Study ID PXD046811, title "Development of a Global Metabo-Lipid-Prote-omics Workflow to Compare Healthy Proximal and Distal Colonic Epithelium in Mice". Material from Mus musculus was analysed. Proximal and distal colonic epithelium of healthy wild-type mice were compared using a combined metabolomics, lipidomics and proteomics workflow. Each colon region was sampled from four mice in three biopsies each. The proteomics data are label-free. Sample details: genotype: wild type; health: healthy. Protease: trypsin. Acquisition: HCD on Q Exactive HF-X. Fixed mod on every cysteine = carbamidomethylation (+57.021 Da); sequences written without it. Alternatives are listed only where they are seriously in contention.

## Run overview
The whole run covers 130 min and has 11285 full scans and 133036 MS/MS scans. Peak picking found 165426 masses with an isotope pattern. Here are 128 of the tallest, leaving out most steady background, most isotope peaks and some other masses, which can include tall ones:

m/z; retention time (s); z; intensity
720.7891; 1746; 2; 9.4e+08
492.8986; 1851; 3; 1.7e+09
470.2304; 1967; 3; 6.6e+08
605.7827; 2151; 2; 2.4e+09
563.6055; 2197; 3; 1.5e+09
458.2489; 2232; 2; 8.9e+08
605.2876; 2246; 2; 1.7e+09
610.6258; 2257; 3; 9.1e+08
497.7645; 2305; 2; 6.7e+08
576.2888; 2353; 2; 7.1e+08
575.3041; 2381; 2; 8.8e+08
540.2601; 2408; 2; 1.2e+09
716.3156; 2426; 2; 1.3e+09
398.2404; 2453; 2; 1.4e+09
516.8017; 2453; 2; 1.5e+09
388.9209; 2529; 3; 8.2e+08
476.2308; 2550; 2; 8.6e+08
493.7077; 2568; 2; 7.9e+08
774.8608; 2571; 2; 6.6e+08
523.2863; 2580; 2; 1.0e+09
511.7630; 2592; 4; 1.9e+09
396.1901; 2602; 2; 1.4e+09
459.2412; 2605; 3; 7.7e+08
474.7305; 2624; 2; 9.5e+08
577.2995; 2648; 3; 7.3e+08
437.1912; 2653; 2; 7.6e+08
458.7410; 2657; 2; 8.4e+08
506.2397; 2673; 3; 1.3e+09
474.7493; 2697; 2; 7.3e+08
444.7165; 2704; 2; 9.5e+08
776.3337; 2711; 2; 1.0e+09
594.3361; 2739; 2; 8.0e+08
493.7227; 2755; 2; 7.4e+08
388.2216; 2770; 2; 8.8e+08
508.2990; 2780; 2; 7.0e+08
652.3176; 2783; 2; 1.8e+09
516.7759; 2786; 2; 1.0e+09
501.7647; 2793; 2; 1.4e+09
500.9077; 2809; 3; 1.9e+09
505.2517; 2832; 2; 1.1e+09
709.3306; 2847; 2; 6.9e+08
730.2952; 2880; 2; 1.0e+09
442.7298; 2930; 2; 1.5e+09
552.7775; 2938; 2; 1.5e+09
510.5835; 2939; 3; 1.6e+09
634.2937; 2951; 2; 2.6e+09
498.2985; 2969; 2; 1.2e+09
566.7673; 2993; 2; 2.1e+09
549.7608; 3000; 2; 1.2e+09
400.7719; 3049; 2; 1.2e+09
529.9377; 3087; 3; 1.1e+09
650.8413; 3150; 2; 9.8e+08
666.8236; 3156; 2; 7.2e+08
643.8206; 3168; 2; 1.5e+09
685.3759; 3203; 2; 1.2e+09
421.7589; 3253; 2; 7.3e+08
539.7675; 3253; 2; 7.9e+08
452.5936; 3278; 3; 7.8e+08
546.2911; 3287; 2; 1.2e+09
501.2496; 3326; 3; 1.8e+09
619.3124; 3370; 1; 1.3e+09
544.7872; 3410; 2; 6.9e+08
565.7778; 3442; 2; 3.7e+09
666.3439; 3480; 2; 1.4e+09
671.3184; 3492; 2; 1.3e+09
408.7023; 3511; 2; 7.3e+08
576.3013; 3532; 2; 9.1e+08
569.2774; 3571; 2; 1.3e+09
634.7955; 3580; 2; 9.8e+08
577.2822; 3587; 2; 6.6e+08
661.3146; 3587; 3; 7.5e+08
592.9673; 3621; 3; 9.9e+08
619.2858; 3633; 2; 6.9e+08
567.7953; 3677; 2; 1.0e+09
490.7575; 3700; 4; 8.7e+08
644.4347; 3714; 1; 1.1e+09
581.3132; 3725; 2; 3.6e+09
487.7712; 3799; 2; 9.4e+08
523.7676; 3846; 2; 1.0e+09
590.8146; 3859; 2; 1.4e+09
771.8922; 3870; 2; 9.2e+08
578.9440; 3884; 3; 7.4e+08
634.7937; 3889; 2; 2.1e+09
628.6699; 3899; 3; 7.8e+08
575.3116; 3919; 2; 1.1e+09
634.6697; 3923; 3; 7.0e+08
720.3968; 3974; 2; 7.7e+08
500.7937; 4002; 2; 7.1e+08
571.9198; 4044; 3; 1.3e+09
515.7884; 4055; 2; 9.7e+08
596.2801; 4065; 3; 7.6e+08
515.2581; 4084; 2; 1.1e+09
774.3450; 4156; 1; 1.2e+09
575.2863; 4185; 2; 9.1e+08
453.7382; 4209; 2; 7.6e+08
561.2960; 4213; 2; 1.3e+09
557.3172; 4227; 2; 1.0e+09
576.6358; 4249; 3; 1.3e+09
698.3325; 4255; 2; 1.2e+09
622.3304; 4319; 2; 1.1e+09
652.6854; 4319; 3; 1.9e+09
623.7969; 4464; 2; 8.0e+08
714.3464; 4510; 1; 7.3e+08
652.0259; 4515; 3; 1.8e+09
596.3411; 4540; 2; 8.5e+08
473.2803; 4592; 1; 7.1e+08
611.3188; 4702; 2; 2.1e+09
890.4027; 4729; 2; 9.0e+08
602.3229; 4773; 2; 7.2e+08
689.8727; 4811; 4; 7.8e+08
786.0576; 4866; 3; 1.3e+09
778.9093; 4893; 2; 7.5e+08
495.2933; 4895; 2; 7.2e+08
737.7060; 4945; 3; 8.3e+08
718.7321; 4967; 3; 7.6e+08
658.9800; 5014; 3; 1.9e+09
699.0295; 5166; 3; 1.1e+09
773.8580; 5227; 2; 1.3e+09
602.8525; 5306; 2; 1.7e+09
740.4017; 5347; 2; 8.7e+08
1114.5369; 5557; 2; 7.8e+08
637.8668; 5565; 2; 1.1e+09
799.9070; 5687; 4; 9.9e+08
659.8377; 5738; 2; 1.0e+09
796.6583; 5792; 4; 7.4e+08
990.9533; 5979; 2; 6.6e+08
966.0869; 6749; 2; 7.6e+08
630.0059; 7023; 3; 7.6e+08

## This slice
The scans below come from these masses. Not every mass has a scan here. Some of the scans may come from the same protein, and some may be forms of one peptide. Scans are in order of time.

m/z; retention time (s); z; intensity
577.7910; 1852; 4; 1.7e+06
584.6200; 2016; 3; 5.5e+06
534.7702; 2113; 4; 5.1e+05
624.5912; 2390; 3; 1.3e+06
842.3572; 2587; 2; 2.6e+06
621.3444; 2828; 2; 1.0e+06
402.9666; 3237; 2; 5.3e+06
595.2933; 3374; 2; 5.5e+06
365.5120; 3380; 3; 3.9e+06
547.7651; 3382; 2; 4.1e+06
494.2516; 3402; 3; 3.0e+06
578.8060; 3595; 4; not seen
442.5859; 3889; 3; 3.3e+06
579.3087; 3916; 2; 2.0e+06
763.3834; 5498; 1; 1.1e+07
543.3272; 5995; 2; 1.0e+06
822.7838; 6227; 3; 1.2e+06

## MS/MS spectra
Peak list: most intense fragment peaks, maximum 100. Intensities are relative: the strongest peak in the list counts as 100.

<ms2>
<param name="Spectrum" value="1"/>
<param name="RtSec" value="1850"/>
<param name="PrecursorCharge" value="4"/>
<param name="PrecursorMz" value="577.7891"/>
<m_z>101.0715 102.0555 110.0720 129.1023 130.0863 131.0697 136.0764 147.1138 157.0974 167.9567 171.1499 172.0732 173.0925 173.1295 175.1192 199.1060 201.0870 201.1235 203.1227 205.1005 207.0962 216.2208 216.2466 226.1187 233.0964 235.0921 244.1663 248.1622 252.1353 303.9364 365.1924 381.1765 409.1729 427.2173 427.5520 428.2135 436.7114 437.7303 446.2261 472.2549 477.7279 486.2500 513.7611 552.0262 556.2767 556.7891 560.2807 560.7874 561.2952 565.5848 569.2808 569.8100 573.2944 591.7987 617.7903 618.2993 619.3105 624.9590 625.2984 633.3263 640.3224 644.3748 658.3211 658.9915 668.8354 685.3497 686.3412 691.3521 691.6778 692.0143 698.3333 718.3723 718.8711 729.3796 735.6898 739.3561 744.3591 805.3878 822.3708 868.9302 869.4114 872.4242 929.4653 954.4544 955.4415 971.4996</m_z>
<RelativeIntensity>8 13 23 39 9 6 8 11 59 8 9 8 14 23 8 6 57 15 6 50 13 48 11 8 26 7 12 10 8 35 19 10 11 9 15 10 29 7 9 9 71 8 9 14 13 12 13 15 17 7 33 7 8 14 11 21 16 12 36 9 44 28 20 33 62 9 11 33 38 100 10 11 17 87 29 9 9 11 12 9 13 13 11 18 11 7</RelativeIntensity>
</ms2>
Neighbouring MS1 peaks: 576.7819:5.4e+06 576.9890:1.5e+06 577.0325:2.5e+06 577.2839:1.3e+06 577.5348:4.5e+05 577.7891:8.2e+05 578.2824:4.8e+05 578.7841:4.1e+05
Call: KRDSEQGAVGPASDGAHPVTTAR isolated at M+1 90%
From: Tenascin XB (Tnxb, A0A5F8MPH8)
Ions assigned:
b9-NH3^2: 477.73
y14^2: 668.84
y13^2: 640.32
b8^2: 436.71
y6: 644.37
imm H: 110.07
y20^2: 954.45
y15^2 isotope: 718.87
y13^3 isotope: 427.55
y12^2: 591.80
b8: 872.42
y11^2: 556.28
imm E: 102.06
y15^2: 718.37
b6: 744.36
y13^3: 427.22
y14^3: 446.23
b13-H2O^2: 633.33
y1: 175.12
imm Q: 101.07
b9^2: 486.25
parent-NH3^4: 573.29
int GPA: 226.12
b9: 971.50

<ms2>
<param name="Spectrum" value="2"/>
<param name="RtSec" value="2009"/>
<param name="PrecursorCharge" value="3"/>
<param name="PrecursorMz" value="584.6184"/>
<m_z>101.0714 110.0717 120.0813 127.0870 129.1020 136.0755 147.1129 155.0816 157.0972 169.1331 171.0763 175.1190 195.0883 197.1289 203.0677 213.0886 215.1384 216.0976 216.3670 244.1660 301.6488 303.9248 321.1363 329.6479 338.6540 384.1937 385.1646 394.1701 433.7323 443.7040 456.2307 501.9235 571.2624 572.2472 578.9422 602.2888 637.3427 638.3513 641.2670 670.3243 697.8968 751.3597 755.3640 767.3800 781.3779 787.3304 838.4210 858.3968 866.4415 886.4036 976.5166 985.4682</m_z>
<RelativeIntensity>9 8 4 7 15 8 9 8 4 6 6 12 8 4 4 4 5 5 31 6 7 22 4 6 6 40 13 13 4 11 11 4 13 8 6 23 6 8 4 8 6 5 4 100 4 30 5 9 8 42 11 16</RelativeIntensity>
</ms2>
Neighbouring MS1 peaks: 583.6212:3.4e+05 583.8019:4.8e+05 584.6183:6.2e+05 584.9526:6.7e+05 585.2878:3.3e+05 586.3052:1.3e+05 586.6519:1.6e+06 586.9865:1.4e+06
Call: DRDGQSQVVPVDGSHR 99%
From: Tenascin XB (Tnxb, A0A5F8MPH8)
Ions assigned:
y7: 767.38
b8: 886.40
y7^2: 384.19
b7: 787.33
b9: 985.47
y5: 571.26
b7^2: 394.17
b7-H2O^2: 385.16
y1: 175.12
y4: 456.23
b8^2: 443.70
imm Q: 101.07
b5: 572.25
y8: 866.44
imm H: 110.07
y6: 670.32
int VP-CO: 169.13
parent-NH3^3: 578.94
int QS: 216.10
b6-H2O^2: 321.14
b6-H2O: 641.27
int VP: 197.13
y8^2: 433.73

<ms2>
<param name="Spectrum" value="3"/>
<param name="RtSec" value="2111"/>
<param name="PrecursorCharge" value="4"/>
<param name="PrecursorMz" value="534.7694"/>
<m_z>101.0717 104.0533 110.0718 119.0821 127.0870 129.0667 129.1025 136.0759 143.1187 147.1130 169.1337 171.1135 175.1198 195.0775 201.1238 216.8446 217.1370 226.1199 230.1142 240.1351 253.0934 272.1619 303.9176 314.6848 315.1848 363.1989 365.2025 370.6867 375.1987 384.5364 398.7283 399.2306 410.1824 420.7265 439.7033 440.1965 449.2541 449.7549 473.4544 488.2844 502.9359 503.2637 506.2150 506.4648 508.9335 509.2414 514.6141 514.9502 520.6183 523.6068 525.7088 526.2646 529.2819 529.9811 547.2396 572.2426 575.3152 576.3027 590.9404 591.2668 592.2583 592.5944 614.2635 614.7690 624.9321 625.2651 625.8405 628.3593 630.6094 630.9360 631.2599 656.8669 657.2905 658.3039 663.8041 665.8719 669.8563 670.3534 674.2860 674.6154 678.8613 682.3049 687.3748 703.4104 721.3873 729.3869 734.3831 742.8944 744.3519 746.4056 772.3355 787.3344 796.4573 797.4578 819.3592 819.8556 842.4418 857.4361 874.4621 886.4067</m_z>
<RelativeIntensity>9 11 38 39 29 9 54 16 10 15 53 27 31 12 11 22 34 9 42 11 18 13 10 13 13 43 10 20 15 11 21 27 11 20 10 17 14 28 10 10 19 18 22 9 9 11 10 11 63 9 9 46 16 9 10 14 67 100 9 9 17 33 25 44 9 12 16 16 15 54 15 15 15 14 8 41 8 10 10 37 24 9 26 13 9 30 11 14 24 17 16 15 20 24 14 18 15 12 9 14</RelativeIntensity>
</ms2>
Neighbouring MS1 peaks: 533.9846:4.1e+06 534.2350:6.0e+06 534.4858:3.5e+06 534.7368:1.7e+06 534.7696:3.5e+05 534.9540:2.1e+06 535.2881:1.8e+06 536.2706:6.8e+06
Against scan 2, the neutral mass is about 384.22 Da heavier. Shared peaks include scan 2's b5, b7, b8 and y1. Moved by the same mass, divided by the ion's charge: that scan's y7^2 to 576.30 (y10^2 here), y8^2 to 625.84 (y11^2 here).
Call: DRDGQSQVVPVDGSHREVR 65%
From: Tenascin XB (Tnxb, A0A5F8MPH8), if the peptide is right
Ions assigned:
y10^2: 576.30
imm H: 110.07
y1: 175.12
y7^2: 420.73
y11^2: 625.84
b7: 787.33
b8: 886.41
b5: 572.24
y10^3: 384.54
imm Q: 101.07
Probably mixed in: LMDHGQSHPDDKDMYSTR (4+), giving y3 363.20, y4 526.26, b6 682.30, y6 772.34

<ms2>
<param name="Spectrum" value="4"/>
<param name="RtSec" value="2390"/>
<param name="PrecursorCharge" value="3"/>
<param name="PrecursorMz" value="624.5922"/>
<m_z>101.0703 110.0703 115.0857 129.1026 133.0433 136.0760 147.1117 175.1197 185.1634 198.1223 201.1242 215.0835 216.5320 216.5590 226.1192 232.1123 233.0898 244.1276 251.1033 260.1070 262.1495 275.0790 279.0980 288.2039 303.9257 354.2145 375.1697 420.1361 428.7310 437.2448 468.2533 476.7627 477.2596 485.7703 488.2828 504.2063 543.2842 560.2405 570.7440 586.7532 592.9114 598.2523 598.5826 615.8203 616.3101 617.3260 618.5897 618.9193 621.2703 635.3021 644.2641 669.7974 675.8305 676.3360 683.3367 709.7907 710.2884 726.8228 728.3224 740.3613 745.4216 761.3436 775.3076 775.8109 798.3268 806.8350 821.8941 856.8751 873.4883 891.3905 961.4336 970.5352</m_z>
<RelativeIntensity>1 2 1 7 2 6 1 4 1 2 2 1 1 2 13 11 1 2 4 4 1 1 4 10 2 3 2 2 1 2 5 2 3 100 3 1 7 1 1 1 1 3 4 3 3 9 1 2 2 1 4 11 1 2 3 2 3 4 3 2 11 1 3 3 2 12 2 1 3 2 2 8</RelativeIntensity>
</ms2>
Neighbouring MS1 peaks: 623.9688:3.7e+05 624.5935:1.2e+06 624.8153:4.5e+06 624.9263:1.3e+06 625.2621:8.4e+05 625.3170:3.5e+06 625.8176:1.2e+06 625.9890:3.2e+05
Call: CVCNPGFTGEDCGSRR 90%
From: Tenascin XB (Tnxb, A0A5F8MPH8)
Ions assigned:
y14^2: 806.84
a2: 232.11
y12^2: 669.80
b2: 260.11
y1: 175.12
y13^2: 726.82
a1: 133.04
parent-NH3^3: 618.92
b3: 420.14
y14-NH3^2: 798.33
y11^2: 621.27
parent-H2O^3: 618.59
y5: 635.30
Probably mixed in: YDPQKEAELR (2+), giving b2 279.10, y2 288.20, y4 488.28, b4 504.21, y5 617.33, y6 745.42, b6 761.34, b8 961.43, y8 970.54

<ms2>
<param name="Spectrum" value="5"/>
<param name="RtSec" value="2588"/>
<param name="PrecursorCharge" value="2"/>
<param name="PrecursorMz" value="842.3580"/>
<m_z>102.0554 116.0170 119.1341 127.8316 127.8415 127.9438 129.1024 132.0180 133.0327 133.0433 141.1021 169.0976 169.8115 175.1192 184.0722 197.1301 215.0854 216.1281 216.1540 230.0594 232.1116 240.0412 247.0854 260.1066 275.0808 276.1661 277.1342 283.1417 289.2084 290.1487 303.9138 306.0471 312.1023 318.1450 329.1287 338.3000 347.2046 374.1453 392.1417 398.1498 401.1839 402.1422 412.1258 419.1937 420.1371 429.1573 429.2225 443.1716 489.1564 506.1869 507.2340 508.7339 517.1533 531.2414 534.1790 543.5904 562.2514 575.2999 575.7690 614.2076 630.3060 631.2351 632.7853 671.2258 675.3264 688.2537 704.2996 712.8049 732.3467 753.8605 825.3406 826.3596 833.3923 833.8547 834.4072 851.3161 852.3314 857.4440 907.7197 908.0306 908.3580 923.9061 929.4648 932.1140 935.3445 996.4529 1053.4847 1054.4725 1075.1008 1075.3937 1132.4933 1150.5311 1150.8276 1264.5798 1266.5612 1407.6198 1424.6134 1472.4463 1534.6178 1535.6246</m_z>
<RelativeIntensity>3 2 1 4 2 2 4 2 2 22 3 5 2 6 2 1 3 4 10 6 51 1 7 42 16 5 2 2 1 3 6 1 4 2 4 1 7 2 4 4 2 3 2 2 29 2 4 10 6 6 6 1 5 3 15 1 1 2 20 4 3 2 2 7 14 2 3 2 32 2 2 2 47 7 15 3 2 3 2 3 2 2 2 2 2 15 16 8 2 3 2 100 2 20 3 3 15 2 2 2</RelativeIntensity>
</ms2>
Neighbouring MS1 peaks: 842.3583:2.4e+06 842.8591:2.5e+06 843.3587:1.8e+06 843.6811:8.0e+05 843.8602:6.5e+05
Call: CVCNPGYTGPACATR 99%
From: Tenascin XB (Tnxb, A0A5F8MPH8)
Ions assigned:
y11: 1150.53
a2: 232.11
y8: 833.39
b2: 260.11
y7: 732.35
b3: 420.14
a1: 133.04
y11^2: 575.77
y12: 1264.58
int CN: 275.08
y10: 1053.48
b4: 534.18
y13: 1424.61
y9: 996.45
y6: 675.33
b6-NH3: 671.23
int CN-CO: 247.09
y3: 347.20
y1: 175.12
y4: 507.23
a4: 506.19
y2: 276.17
int PA: 169.10
b4-NH3: 517.15
int PAC: 329.13
a3: 392.14
b5-NH3: 614.21
y13-NH3^2: 704.30
b7: 851.32
int PA-CO: 141.10
int PGYT: 419.19
y12^2: 632.79
b8-NH3: 935.34
int CNPG: 429.16
b6: 688.25
y13^2: 712.80
b5: 631.24
int PGY: 318.15

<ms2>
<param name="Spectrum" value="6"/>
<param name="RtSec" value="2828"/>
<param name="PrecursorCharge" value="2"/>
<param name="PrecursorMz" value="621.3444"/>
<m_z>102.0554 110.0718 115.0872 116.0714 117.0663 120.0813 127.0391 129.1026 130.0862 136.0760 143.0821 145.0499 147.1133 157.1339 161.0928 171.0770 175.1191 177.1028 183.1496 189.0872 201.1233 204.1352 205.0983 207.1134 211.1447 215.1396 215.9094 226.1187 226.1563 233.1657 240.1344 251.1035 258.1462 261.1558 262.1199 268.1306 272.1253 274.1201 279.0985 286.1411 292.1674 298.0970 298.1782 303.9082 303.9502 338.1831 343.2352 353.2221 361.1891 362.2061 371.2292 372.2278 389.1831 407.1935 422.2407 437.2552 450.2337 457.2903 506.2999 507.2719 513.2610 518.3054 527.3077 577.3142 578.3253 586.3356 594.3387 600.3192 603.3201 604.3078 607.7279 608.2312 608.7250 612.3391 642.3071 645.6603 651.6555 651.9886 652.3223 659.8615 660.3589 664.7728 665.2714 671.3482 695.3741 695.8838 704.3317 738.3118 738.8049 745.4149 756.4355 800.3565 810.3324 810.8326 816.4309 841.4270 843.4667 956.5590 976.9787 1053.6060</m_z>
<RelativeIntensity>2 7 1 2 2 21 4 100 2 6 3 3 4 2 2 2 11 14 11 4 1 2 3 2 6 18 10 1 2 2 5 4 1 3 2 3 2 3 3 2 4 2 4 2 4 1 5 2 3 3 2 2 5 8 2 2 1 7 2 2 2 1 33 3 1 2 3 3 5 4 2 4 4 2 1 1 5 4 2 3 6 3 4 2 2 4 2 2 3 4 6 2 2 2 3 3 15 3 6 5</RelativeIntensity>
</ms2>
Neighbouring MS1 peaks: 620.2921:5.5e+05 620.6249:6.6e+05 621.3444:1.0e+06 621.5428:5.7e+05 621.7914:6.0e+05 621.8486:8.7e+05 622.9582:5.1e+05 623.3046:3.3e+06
Call: STPISGLEPGRK 99%
From: Tenascin XB (Tnxb, A0A5F8MPH8)
Ions assigned:
y1-H2O: 129.10
y10^2: 527.31
y8: 843.47
y4: 457.29
y7: 756.44
y10: 1053.61
b2: 189.09
y1: 147.11
b3-H2O: 268.13
y9: 956.56
a2: 161.09
b2-H2O: 171.08
imm E: 102.06
y8^2: 422.24
parent-H2O^2: 612.34
y5: 586.34
b3: 286.14
y1-NH3: 130.09
y10-H2O^2: 518.31
a3: 258.15

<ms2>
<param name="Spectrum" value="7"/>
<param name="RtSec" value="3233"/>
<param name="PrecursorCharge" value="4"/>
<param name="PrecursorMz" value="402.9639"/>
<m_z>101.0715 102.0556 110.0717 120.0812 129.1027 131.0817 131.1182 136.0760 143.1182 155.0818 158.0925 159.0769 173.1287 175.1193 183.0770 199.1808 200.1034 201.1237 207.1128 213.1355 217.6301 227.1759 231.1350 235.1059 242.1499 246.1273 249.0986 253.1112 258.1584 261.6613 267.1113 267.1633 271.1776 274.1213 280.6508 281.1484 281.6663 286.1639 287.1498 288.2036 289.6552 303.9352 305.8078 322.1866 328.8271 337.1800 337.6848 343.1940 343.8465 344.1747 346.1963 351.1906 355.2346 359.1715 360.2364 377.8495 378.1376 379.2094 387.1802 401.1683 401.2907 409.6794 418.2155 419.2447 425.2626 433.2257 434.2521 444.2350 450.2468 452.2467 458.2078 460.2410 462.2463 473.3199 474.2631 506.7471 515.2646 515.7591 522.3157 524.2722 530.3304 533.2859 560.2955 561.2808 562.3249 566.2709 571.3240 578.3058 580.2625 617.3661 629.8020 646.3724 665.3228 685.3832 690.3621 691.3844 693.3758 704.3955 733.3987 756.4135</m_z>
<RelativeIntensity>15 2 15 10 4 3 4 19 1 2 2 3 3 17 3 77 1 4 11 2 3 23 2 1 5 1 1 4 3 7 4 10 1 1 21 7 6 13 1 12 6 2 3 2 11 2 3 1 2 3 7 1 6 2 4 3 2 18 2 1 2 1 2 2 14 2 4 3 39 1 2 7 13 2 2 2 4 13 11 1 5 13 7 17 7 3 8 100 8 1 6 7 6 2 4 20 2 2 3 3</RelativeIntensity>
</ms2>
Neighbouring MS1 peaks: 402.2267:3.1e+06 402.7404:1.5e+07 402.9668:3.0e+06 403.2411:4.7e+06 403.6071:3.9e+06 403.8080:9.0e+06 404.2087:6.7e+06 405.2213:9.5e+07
Call: FRGTVQDLEHHLR isolated at M+1 65% or FRGTVQ(deam)DLEHHLR 25%
A deamidated peptide is hard to tell from a heavier isotope of the unmodified one.
From: Tenascin XB (Tnxb, A0A5F8MPH8)
Ions assigned for the first candidate:
b8-H2O^2: 450.25
y1: 175.12
imm Q: 101.07
imm H: 110.07
y3: 425.26
y8-NH3^2: 515.76
b2-H2O: 286.16
b4: 462.25
y2: 288.20
imm F: 120.08
y7^2: 460.24
y4: 562.32
y4^2: 281.67
a4: 434.25
y8-H2O^2: 515.26
b4-H2O: 444.24
b3-NH3: 344.17
y5-H2O^2 isotope: 337.68
y5-H2O^2: 337.18
y3^2: 213.14
y1-NH3: 158.09
imm E: 102.06
y8^2: 524.27
b2-NH3: 287.15
y2-NH3: 271.18

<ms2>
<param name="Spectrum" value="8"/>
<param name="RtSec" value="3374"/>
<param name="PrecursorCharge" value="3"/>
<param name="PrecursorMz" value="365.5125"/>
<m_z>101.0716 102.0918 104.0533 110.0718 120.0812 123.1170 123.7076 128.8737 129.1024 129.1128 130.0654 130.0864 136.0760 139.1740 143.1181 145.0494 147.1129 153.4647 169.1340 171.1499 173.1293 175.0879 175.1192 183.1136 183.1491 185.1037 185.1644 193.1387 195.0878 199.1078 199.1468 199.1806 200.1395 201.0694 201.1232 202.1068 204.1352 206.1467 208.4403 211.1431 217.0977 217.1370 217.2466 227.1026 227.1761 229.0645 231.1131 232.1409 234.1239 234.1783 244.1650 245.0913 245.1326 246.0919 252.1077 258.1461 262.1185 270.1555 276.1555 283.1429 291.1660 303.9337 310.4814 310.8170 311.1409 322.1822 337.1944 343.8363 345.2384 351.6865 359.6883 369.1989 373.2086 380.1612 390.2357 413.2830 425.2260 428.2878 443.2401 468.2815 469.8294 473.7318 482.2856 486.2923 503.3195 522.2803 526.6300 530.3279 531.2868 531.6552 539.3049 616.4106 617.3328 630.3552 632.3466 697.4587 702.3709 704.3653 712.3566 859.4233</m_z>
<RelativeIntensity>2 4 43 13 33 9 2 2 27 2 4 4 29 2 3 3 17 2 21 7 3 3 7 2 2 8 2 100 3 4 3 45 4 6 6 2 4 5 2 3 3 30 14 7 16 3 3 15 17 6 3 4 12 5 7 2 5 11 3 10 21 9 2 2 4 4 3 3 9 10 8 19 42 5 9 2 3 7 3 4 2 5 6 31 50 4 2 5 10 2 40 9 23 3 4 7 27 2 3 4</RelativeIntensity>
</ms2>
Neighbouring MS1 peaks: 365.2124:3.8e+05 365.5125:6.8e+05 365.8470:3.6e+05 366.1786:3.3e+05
Call: MNFYGLHGR 99%
From: Tenascin XB (Tnxb, A0A5F8MPH8)
Ions assigned:
imm M: 104.05
y5: 539.30
imm F: 120.08
imm Y: 136.08
y6: 702.37
y3: 369.20
y2: 232.14
imm H: 110.07
y5^2: 270.16
y6^2: 351.69
y3^2: 185.10
y1: 175.12
y4: 482.29
b2: 246.09
y8-NH3^2: 473.73
y5-NH3: 522.28
b2-NH3: 229.06
y7^2: 425.23
imm R: 129.11

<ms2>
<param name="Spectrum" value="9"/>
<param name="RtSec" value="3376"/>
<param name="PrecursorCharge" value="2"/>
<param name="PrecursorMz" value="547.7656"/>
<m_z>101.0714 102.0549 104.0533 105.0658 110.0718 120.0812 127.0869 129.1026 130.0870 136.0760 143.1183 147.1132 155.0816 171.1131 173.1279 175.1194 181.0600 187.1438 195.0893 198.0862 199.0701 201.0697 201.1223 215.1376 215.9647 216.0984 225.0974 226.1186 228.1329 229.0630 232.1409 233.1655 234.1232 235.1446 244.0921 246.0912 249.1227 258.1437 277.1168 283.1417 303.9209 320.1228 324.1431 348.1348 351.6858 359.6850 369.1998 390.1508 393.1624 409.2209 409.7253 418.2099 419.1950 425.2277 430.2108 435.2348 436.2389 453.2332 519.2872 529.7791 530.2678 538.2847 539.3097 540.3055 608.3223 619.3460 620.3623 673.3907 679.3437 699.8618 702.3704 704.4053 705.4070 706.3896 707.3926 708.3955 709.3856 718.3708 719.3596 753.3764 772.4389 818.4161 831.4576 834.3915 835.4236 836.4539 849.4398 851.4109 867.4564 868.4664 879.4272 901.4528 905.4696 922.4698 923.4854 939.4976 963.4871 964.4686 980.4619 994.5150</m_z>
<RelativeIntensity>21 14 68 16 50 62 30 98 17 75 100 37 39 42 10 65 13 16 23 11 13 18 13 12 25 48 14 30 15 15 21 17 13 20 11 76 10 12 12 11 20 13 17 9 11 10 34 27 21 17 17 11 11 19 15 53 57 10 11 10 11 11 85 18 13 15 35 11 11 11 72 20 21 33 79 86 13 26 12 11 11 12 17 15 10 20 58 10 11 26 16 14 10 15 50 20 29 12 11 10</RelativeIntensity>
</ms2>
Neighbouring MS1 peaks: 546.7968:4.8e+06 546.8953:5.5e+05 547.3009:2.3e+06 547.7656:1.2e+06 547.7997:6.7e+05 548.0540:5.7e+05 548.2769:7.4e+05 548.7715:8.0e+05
Same neutral mass as scan 8, in a different charge state and at about the same time. The peaks in common include that scan's b2, y1, y2, y3, y5, y6, y6^2 and y7^2.
Call: MNFYGLHGR 99%
From: Tenascin XB (Tnxb, A0A5F8MPH8)
Ions assigned:
y5: 539.31
b2: 246.09
imm Y: 136.08
y6: 702.37
imm M: 104.05
y1: 175.12
imm F: 120.08
y7: 849.44
imm H: 110.07
y3: 369.20
y8: 963.49
b3: 393.16
y2: 232.14
y7^2: 425.23
b2-NH3: 229.06
y6^2: 351.69

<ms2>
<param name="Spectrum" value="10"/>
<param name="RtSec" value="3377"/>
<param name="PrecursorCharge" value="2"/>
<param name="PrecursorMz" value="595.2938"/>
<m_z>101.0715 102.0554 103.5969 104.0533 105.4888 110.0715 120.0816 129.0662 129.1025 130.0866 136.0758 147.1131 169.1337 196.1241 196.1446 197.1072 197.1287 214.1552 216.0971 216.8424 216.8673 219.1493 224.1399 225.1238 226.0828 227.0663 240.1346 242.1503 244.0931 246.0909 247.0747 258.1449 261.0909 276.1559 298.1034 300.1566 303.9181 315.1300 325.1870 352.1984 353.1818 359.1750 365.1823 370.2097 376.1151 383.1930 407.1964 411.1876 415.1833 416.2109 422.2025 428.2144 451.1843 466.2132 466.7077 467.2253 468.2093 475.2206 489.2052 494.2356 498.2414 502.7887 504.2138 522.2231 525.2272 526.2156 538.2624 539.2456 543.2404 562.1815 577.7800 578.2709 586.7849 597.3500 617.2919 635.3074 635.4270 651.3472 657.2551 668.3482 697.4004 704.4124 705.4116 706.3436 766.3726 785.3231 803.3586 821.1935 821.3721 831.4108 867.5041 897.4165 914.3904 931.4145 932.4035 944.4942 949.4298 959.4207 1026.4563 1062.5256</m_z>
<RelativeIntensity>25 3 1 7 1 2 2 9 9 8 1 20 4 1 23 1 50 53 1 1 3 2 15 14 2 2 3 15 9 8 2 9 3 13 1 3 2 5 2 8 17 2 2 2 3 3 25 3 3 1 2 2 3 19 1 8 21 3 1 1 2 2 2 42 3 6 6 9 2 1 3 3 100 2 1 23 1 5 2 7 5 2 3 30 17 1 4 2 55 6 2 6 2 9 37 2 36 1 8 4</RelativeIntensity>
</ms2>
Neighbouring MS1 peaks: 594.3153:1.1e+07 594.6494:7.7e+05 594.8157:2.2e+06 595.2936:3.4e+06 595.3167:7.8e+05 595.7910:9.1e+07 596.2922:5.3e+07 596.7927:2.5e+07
Call: MNLYGLHEGR 50%
From: Tenascin XB (Tnxb, A0A5F8MPH8), if the peptide is right
Ions assigned:
parent-NH3^2: 586.78
b2: 246.09
y6: 668.35
imm M: 104.05
y7: 831.41
imm E: 102.06
y8: 944.49
b3: 359.18
y4: 498.24
imm H: 110.07
y7^2: 416.21
imm Y: 136.08
Probably mixed in: QIQDAIDMEK (2+), giving y1 147.11, b2 242.15, y2 276.16, b3 370.21, y3 407.20, y4 522.22, y5 635.31, y6 706.34, y7 821.37, y8 949.43

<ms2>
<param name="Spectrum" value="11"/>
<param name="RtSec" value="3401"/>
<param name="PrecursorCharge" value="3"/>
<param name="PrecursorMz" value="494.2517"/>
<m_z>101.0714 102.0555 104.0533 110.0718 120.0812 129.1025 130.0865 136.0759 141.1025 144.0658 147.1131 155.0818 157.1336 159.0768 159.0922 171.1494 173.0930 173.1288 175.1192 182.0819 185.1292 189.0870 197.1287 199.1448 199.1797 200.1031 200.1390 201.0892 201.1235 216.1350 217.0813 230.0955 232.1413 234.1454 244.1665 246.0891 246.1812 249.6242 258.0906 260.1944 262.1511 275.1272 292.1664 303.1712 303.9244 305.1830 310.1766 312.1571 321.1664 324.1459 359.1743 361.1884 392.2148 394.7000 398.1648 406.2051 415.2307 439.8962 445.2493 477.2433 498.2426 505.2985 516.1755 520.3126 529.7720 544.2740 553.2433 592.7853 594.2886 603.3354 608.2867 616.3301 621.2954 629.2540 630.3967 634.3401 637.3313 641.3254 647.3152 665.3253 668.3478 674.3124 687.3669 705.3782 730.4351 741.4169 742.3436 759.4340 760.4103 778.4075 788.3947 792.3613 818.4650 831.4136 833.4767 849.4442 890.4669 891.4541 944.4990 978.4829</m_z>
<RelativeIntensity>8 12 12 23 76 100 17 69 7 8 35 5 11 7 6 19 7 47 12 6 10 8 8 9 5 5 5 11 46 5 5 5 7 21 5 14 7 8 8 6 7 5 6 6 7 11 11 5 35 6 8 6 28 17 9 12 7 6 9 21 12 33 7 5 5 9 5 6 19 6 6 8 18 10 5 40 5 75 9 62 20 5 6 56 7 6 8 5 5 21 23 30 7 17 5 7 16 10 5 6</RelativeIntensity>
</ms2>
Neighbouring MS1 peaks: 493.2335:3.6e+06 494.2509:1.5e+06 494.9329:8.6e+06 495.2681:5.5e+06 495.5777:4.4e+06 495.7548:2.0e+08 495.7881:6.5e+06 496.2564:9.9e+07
Call: YKMNLYGLHEGR 90%
From: Tenascin XB (Tnxb, A0A5F8MPH8)
Ions assigned:
imm Y: 136.08
imm H: 110.07
y6: 668.35
y7: 831.41
imm M: 104.05
y1: 175.12
imm E: 102.06
y4: 498.24
y4^2: 249.62
y2: 232.14
y3: 361.19
y11^3: 439.90
b2: 292.17
y9^2: 529.77
y8: 944.50
Probably mixed in: KTGSYGALAEISASK (3+), giving y1 147.11, y2 234.15, y3 305.18, y4 392.21, y5 505.30, b6 594.29, y6 634.34, b7 665.33, y7 705.38, b8 778.41, y8 818.47, b9 849.44

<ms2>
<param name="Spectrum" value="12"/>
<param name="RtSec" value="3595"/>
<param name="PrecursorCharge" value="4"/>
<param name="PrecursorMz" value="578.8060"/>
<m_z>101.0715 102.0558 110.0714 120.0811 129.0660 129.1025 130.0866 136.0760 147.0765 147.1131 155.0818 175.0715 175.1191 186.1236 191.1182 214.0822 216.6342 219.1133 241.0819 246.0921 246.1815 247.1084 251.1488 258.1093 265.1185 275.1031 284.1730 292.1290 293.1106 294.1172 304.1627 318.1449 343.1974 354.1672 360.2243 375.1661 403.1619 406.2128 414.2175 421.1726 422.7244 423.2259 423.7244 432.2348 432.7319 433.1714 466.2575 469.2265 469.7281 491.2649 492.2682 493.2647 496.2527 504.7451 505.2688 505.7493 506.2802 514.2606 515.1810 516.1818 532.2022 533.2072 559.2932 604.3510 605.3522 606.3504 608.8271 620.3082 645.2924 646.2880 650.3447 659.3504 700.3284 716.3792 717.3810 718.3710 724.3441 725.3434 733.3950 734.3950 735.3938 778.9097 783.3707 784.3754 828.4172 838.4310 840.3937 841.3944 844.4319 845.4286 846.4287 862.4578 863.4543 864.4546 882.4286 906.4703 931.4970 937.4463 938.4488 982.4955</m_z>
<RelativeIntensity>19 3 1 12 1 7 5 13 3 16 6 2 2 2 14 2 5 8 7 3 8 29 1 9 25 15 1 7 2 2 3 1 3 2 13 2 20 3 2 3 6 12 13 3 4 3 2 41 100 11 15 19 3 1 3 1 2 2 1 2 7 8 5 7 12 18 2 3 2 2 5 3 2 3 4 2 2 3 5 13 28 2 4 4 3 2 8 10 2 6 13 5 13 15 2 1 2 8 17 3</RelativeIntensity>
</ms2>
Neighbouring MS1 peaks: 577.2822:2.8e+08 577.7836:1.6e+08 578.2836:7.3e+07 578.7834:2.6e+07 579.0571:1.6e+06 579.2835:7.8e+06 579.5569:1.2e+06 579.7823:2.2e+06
Call: VVRVPGHEDQVTISGLEPDHK 90%
From: Tenascin XB (Tnxb, A0A5F8MPH8)
Ions assigned:
imm Q: 101.07
y1: 147.11
y1-H2O: 129.10
b10^2: 559.29
y1-NH3: 130.09
b12-H2O^2: 650.34
y14^2: 784.38
imm E: 102.06
y4: 496.25
y17^3: 620.31
b12^2: 659.35
y8: 882.43
b11^2: 608.83
b15-H2O^2: 778.91
imm H: 110.07
y2: 284.17
Probably mixed in: EYQELMNVK (2+), giving y2 246.18, y3 360.22, b3 421.17, y4 491.26, y5 604.35, y6 733.40

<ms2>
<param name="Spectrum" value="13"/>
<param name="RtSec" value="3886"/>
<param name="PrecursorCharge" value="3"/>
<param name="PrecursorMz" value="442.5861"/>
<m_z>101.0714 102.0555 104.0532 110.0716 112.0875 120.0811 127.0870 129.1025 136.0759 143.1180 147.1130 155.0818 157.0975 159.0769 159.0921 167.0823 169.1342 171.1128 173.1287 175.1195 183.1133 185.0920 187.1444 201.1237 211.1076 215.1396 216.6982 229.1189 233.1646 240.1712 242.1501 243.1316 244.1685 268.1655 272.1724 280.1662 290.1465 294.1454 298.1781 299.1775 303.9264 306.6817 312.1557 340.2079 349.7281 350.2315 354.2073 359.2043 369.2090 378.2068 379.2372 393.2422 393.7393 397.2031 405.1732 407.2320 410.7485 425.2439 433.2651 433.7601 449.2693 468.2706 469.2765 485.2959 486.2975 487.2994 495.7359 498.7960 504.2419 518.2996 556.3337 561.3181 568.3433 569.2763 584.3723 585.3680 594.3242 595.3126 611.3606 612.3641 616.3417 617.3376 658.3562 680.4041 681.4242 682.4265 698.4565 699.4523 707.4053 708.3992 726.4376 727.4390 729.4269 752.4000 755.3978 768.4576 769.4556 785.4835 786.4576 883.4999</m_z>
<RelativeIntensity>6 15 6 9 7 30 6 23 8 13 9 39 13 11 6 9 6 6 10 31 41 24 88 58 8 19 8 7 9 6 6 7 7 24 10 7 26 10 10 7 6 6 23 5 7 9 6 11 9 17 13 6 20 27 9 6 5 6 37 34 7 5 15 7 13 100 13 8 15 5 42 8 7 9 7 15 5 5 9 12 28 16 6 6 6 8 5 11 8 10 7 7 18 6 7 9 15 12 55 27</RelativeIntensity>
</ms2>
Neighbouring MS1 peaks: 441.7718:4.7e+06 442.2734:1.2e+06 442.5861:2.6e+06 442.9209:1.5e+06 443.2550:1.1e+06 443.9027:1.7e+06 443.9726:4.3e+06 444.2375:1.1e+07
Call: EVTIPGLEPSRK 99%
From: Tenascin XB (Tnxb, A0A5F8MPH8)
Ions assigned:
y4: 487.30
a2: 201.12
y5: 616.34
y8: 883.50
int IPG: 268.17
y1-H2O: 129.10
b3-H2O: 312.16
y6: 729.43
a1: 102.06
y1: 147.11
b2-H2O: 211.11
y9^2: 498.80
b2: 229.12
imm R-NH3: 112.09
b4-H2O: 425.24

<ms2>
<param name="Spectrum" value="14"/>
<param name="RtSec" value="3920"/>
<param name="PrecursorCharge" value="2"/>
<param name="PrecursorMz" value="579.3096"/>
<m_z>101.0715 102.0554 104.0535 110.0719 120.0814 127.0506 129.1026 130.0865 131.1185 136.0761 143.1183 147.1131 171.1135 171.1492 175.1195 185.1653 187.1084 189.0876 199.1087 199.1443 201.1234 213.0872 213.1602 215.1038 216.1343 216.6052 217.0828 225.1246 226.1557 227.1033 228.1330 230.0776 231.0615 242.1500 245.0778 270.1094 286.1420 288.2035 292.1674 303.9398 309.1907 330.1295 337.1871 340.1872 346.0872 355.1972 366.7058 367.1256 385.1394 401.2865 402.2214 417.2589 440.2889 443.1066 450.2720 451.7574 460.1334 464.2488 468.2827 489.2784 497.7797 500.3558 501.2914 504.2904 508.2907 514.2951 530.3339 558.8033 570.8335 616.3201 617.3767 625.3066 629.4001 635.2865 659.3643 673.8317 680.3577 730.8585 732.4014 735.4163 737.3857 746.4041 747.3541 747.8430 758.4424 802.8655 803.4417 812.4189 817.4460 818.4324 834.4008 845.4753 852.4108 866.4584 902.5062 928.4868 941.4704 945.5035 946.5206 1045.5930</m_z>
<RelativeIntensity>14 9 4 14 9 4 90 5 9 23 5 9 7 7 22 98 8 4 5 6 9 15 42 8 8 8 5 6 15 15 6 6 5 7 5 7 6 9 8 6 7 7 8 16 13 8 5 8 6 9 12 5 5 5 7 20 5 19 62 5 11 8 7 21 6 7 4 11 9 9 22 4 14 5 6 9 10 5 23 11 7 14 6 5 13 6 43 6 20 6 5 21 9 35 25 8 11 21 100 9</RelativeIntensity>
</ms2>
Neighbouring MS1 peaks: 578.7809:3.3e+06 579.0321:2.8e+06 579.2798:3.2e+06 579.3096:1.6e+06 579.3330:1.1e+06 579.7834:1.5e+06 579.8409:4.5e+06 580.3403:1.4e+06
Call: YKMNLYGLR 90%
From: Tenascin XB (Tnxb, A0A5F8MPH8)
Ions assigned:
y7: 866.46
imm Y: 136.08
y1: 175.12
y6: 735.42
y8^2: 497.78
b7-H2O: 852.41
y2: 288.20
b2: 292.17
y4: 508.29
imm M: 104.05
Probably mixed in: IVTSEEVIIR (2+), giving b2 213.16, y3 401.29, y4 500.36, y5 629.40, y6 758.44, y7 845.48, y8 946.52, y9 1045.59

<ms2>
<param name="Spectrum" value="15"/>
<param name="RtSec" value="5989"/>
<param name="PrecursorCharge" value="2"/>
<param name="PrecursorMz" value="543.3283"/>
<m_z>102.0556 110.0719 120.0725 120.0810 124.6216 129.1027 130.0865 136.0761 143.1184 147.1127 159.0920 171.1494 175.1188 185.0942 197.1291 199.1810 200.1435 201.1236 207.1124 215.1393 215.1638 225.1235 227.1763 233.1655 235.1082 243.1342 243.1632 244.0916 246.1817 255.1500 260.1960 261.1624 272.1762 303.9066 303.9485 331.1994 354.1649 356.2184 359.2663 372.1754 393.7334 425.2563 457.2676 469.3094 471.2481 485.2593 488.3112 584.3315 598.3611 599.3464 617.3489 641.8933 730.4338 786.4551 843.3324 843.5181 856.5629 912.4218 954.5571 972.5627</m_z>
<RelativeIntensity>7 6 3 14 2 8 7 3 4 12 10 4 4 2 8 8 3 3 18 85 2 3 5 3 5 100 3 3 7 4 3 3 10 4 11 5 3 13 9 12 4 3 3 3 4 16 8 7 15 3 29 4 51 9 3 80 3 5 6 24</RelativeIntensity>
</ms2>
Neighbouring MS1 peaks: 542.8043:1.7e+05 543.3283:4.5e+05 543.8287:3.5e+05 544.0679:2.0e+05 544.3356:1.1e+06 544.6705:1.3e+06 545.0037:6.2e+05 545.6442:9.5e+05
Call: LEILEELVK 99%
From: Tenascin XB (Tnxb, A0A5F8MPH8)
Ions assigned:
b2: 243.13
a2: 215.14
y7: 843.52
y6: 730.43
y5: 617.35
y8: 972.56
int EILE: 485.26
b3: 356.22
y1: 147.11
int LEE: 372.18
y3: 359.27
int IL-CO: 199.18
y4: 488.31
y1-H2O: 129.10
y2: 246.18
imm E: 102.06
y1-NH3: 130.09
y8-H2O: 954.56
int IL: 227.18
int EELV: 471.25
y5-H2O: 599.35
b2-H2O: 225.12
int LEE-H2O: 354.16

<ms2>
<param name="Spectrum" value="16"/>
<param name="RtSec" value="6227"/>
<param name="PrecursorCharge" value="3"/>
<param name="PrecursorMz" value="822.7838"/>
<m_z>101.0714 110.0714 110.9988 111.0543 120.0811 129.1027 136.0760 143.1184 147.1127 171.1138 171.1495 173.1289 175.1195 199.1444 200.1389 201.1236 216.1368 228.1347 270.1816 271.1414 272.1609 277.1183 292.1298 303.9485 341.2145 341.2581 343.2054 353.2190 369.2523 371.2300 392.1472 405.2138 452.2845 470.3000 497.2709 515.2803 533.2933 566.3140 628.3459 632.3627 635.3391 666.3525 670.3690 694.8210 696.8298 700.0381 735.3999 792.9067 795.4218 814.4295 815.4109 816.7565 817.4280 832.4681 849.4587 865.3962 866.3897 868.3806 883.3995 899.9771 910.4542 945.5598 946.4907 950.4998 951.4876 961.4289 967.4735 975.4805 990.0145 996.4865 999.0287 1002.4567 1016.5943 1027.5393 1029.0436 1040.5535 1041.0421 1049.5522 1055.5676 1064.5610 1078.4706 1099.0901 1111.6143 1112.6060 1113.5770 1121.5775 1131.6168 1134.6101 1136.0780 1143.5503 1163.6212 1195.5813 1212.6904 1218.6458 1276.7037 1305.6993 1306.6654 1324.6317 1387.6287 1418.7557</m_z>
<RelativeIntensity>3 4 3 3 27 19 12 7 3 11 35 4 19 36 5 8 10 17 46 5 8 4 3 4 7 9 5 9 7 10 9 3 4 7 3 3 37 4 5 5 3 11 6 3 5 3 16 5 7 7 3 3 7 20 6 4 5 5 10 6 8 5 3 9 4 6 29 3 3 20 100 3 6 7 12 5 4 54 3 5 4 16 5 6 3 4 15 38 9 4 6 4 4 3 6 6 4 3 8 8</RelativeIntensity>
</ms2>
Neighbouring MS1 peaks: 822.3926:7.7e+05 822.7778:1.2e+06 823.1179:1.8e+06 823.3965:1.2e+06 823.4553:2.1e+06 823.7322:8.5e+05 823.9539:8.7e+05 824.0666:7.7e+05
Call: VVAVTPTTLDLSWLRPQAEVDR 99%
From: Tenascin XB (Tnxb, A0A5F8MPH8)
Ions assigned:
y17^2: 999.03
y18^2: 1049.55
b3: 270.18
y20^2: 1134.61
y9-H2O^2: 533.29
b2: 199.14
a2: 171.15
y1: 175.12
y12^2: 735.40
y19^2: 1099.09
int VA: 171.11
int VAVT: 371.23
y16^2: 950.50
a4: 341.26
int AVT: 272.16
int VT: 201.12
int VA-CO: 143.12
b4: 369.25
b5: 470.30
y14^2: 849.46
y15^2: 899.98
y13^2: 792.91
y18-H2O^2: 1040.55
y18-NH3^2: 1041.04
b5-H2O: 452.28
int VT-CO: 173.13
imm Q: 101.07
y10^2: 635.34
y17-H2O^2: 990.01
Probably mixed in: VNGVLM(ox)ALPVYLAGGR (2+), giving b3 271.14, y8 832.47, y9 945.56, y10 1016.59, y11 1163.62, y12 1276.70

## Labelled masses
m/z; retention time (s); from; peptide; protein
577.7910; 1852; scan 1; KRDSEQGAVGPASDGAHPVTTAR isolated at M+1; Tnxb
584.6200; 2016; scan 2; DRDGQSQVVPVDGSHR; Tnxb
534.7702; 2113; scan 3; DRDGQSQVVPVDGSHREVR (uncertain); Tnxb, if the peptide is right
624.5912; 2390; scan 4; CVCNPGFTGEDCGSRR; Tnxb
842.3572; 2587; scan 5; CVCNPGYTGPACATR; Tnxb
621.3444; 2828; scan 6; STPISGLEPGRK; Tnxb
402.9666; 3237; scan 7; FRGTVQDLEHHLR isolated at M+1 (uncertain); Tnxb
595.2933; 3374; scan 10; MNLYGLHEGR (only a guess); Tnxb, if the peptide is right
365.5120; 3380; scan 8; MNFYGLHGR; Tnxb
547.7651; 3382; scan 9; MNFYGLHGR; Tnxb
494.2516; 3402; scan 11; YKMNLYGLHEGR; Tnxb
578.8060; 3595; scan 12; VVRVPGHEDQVTISGLEPDHK; Tnxb
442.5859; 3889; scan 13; EVTIPGLEPSRK; Tnxb
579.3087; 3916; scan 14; YKMNLYGLR; Tnxb
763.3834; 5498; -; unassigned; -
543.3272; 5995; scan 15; LEILEELVK; Tnxb
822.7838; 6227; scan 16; VVAVTPTTLDLSWLRPQAEVDR; Tnxb

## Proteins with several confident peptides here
- Scans 1, 2, 4, 5, 6, 7, 8, 9, 11, 12, 13, 14, 15 and 16: 13 peptides of Tenascin XB (Tnxb, A0A5F8MPH8). These scans cover residues 96-104, 499-514, 623-637, 835-856, 977-989, 1040-1062, 1342-1353, 1548-1556, 1638-1658, 1866-1874, 1952-1963, 2129-2144 and 2481-2492 of its 4356 residues. Scans 3 and 10 may belong here too.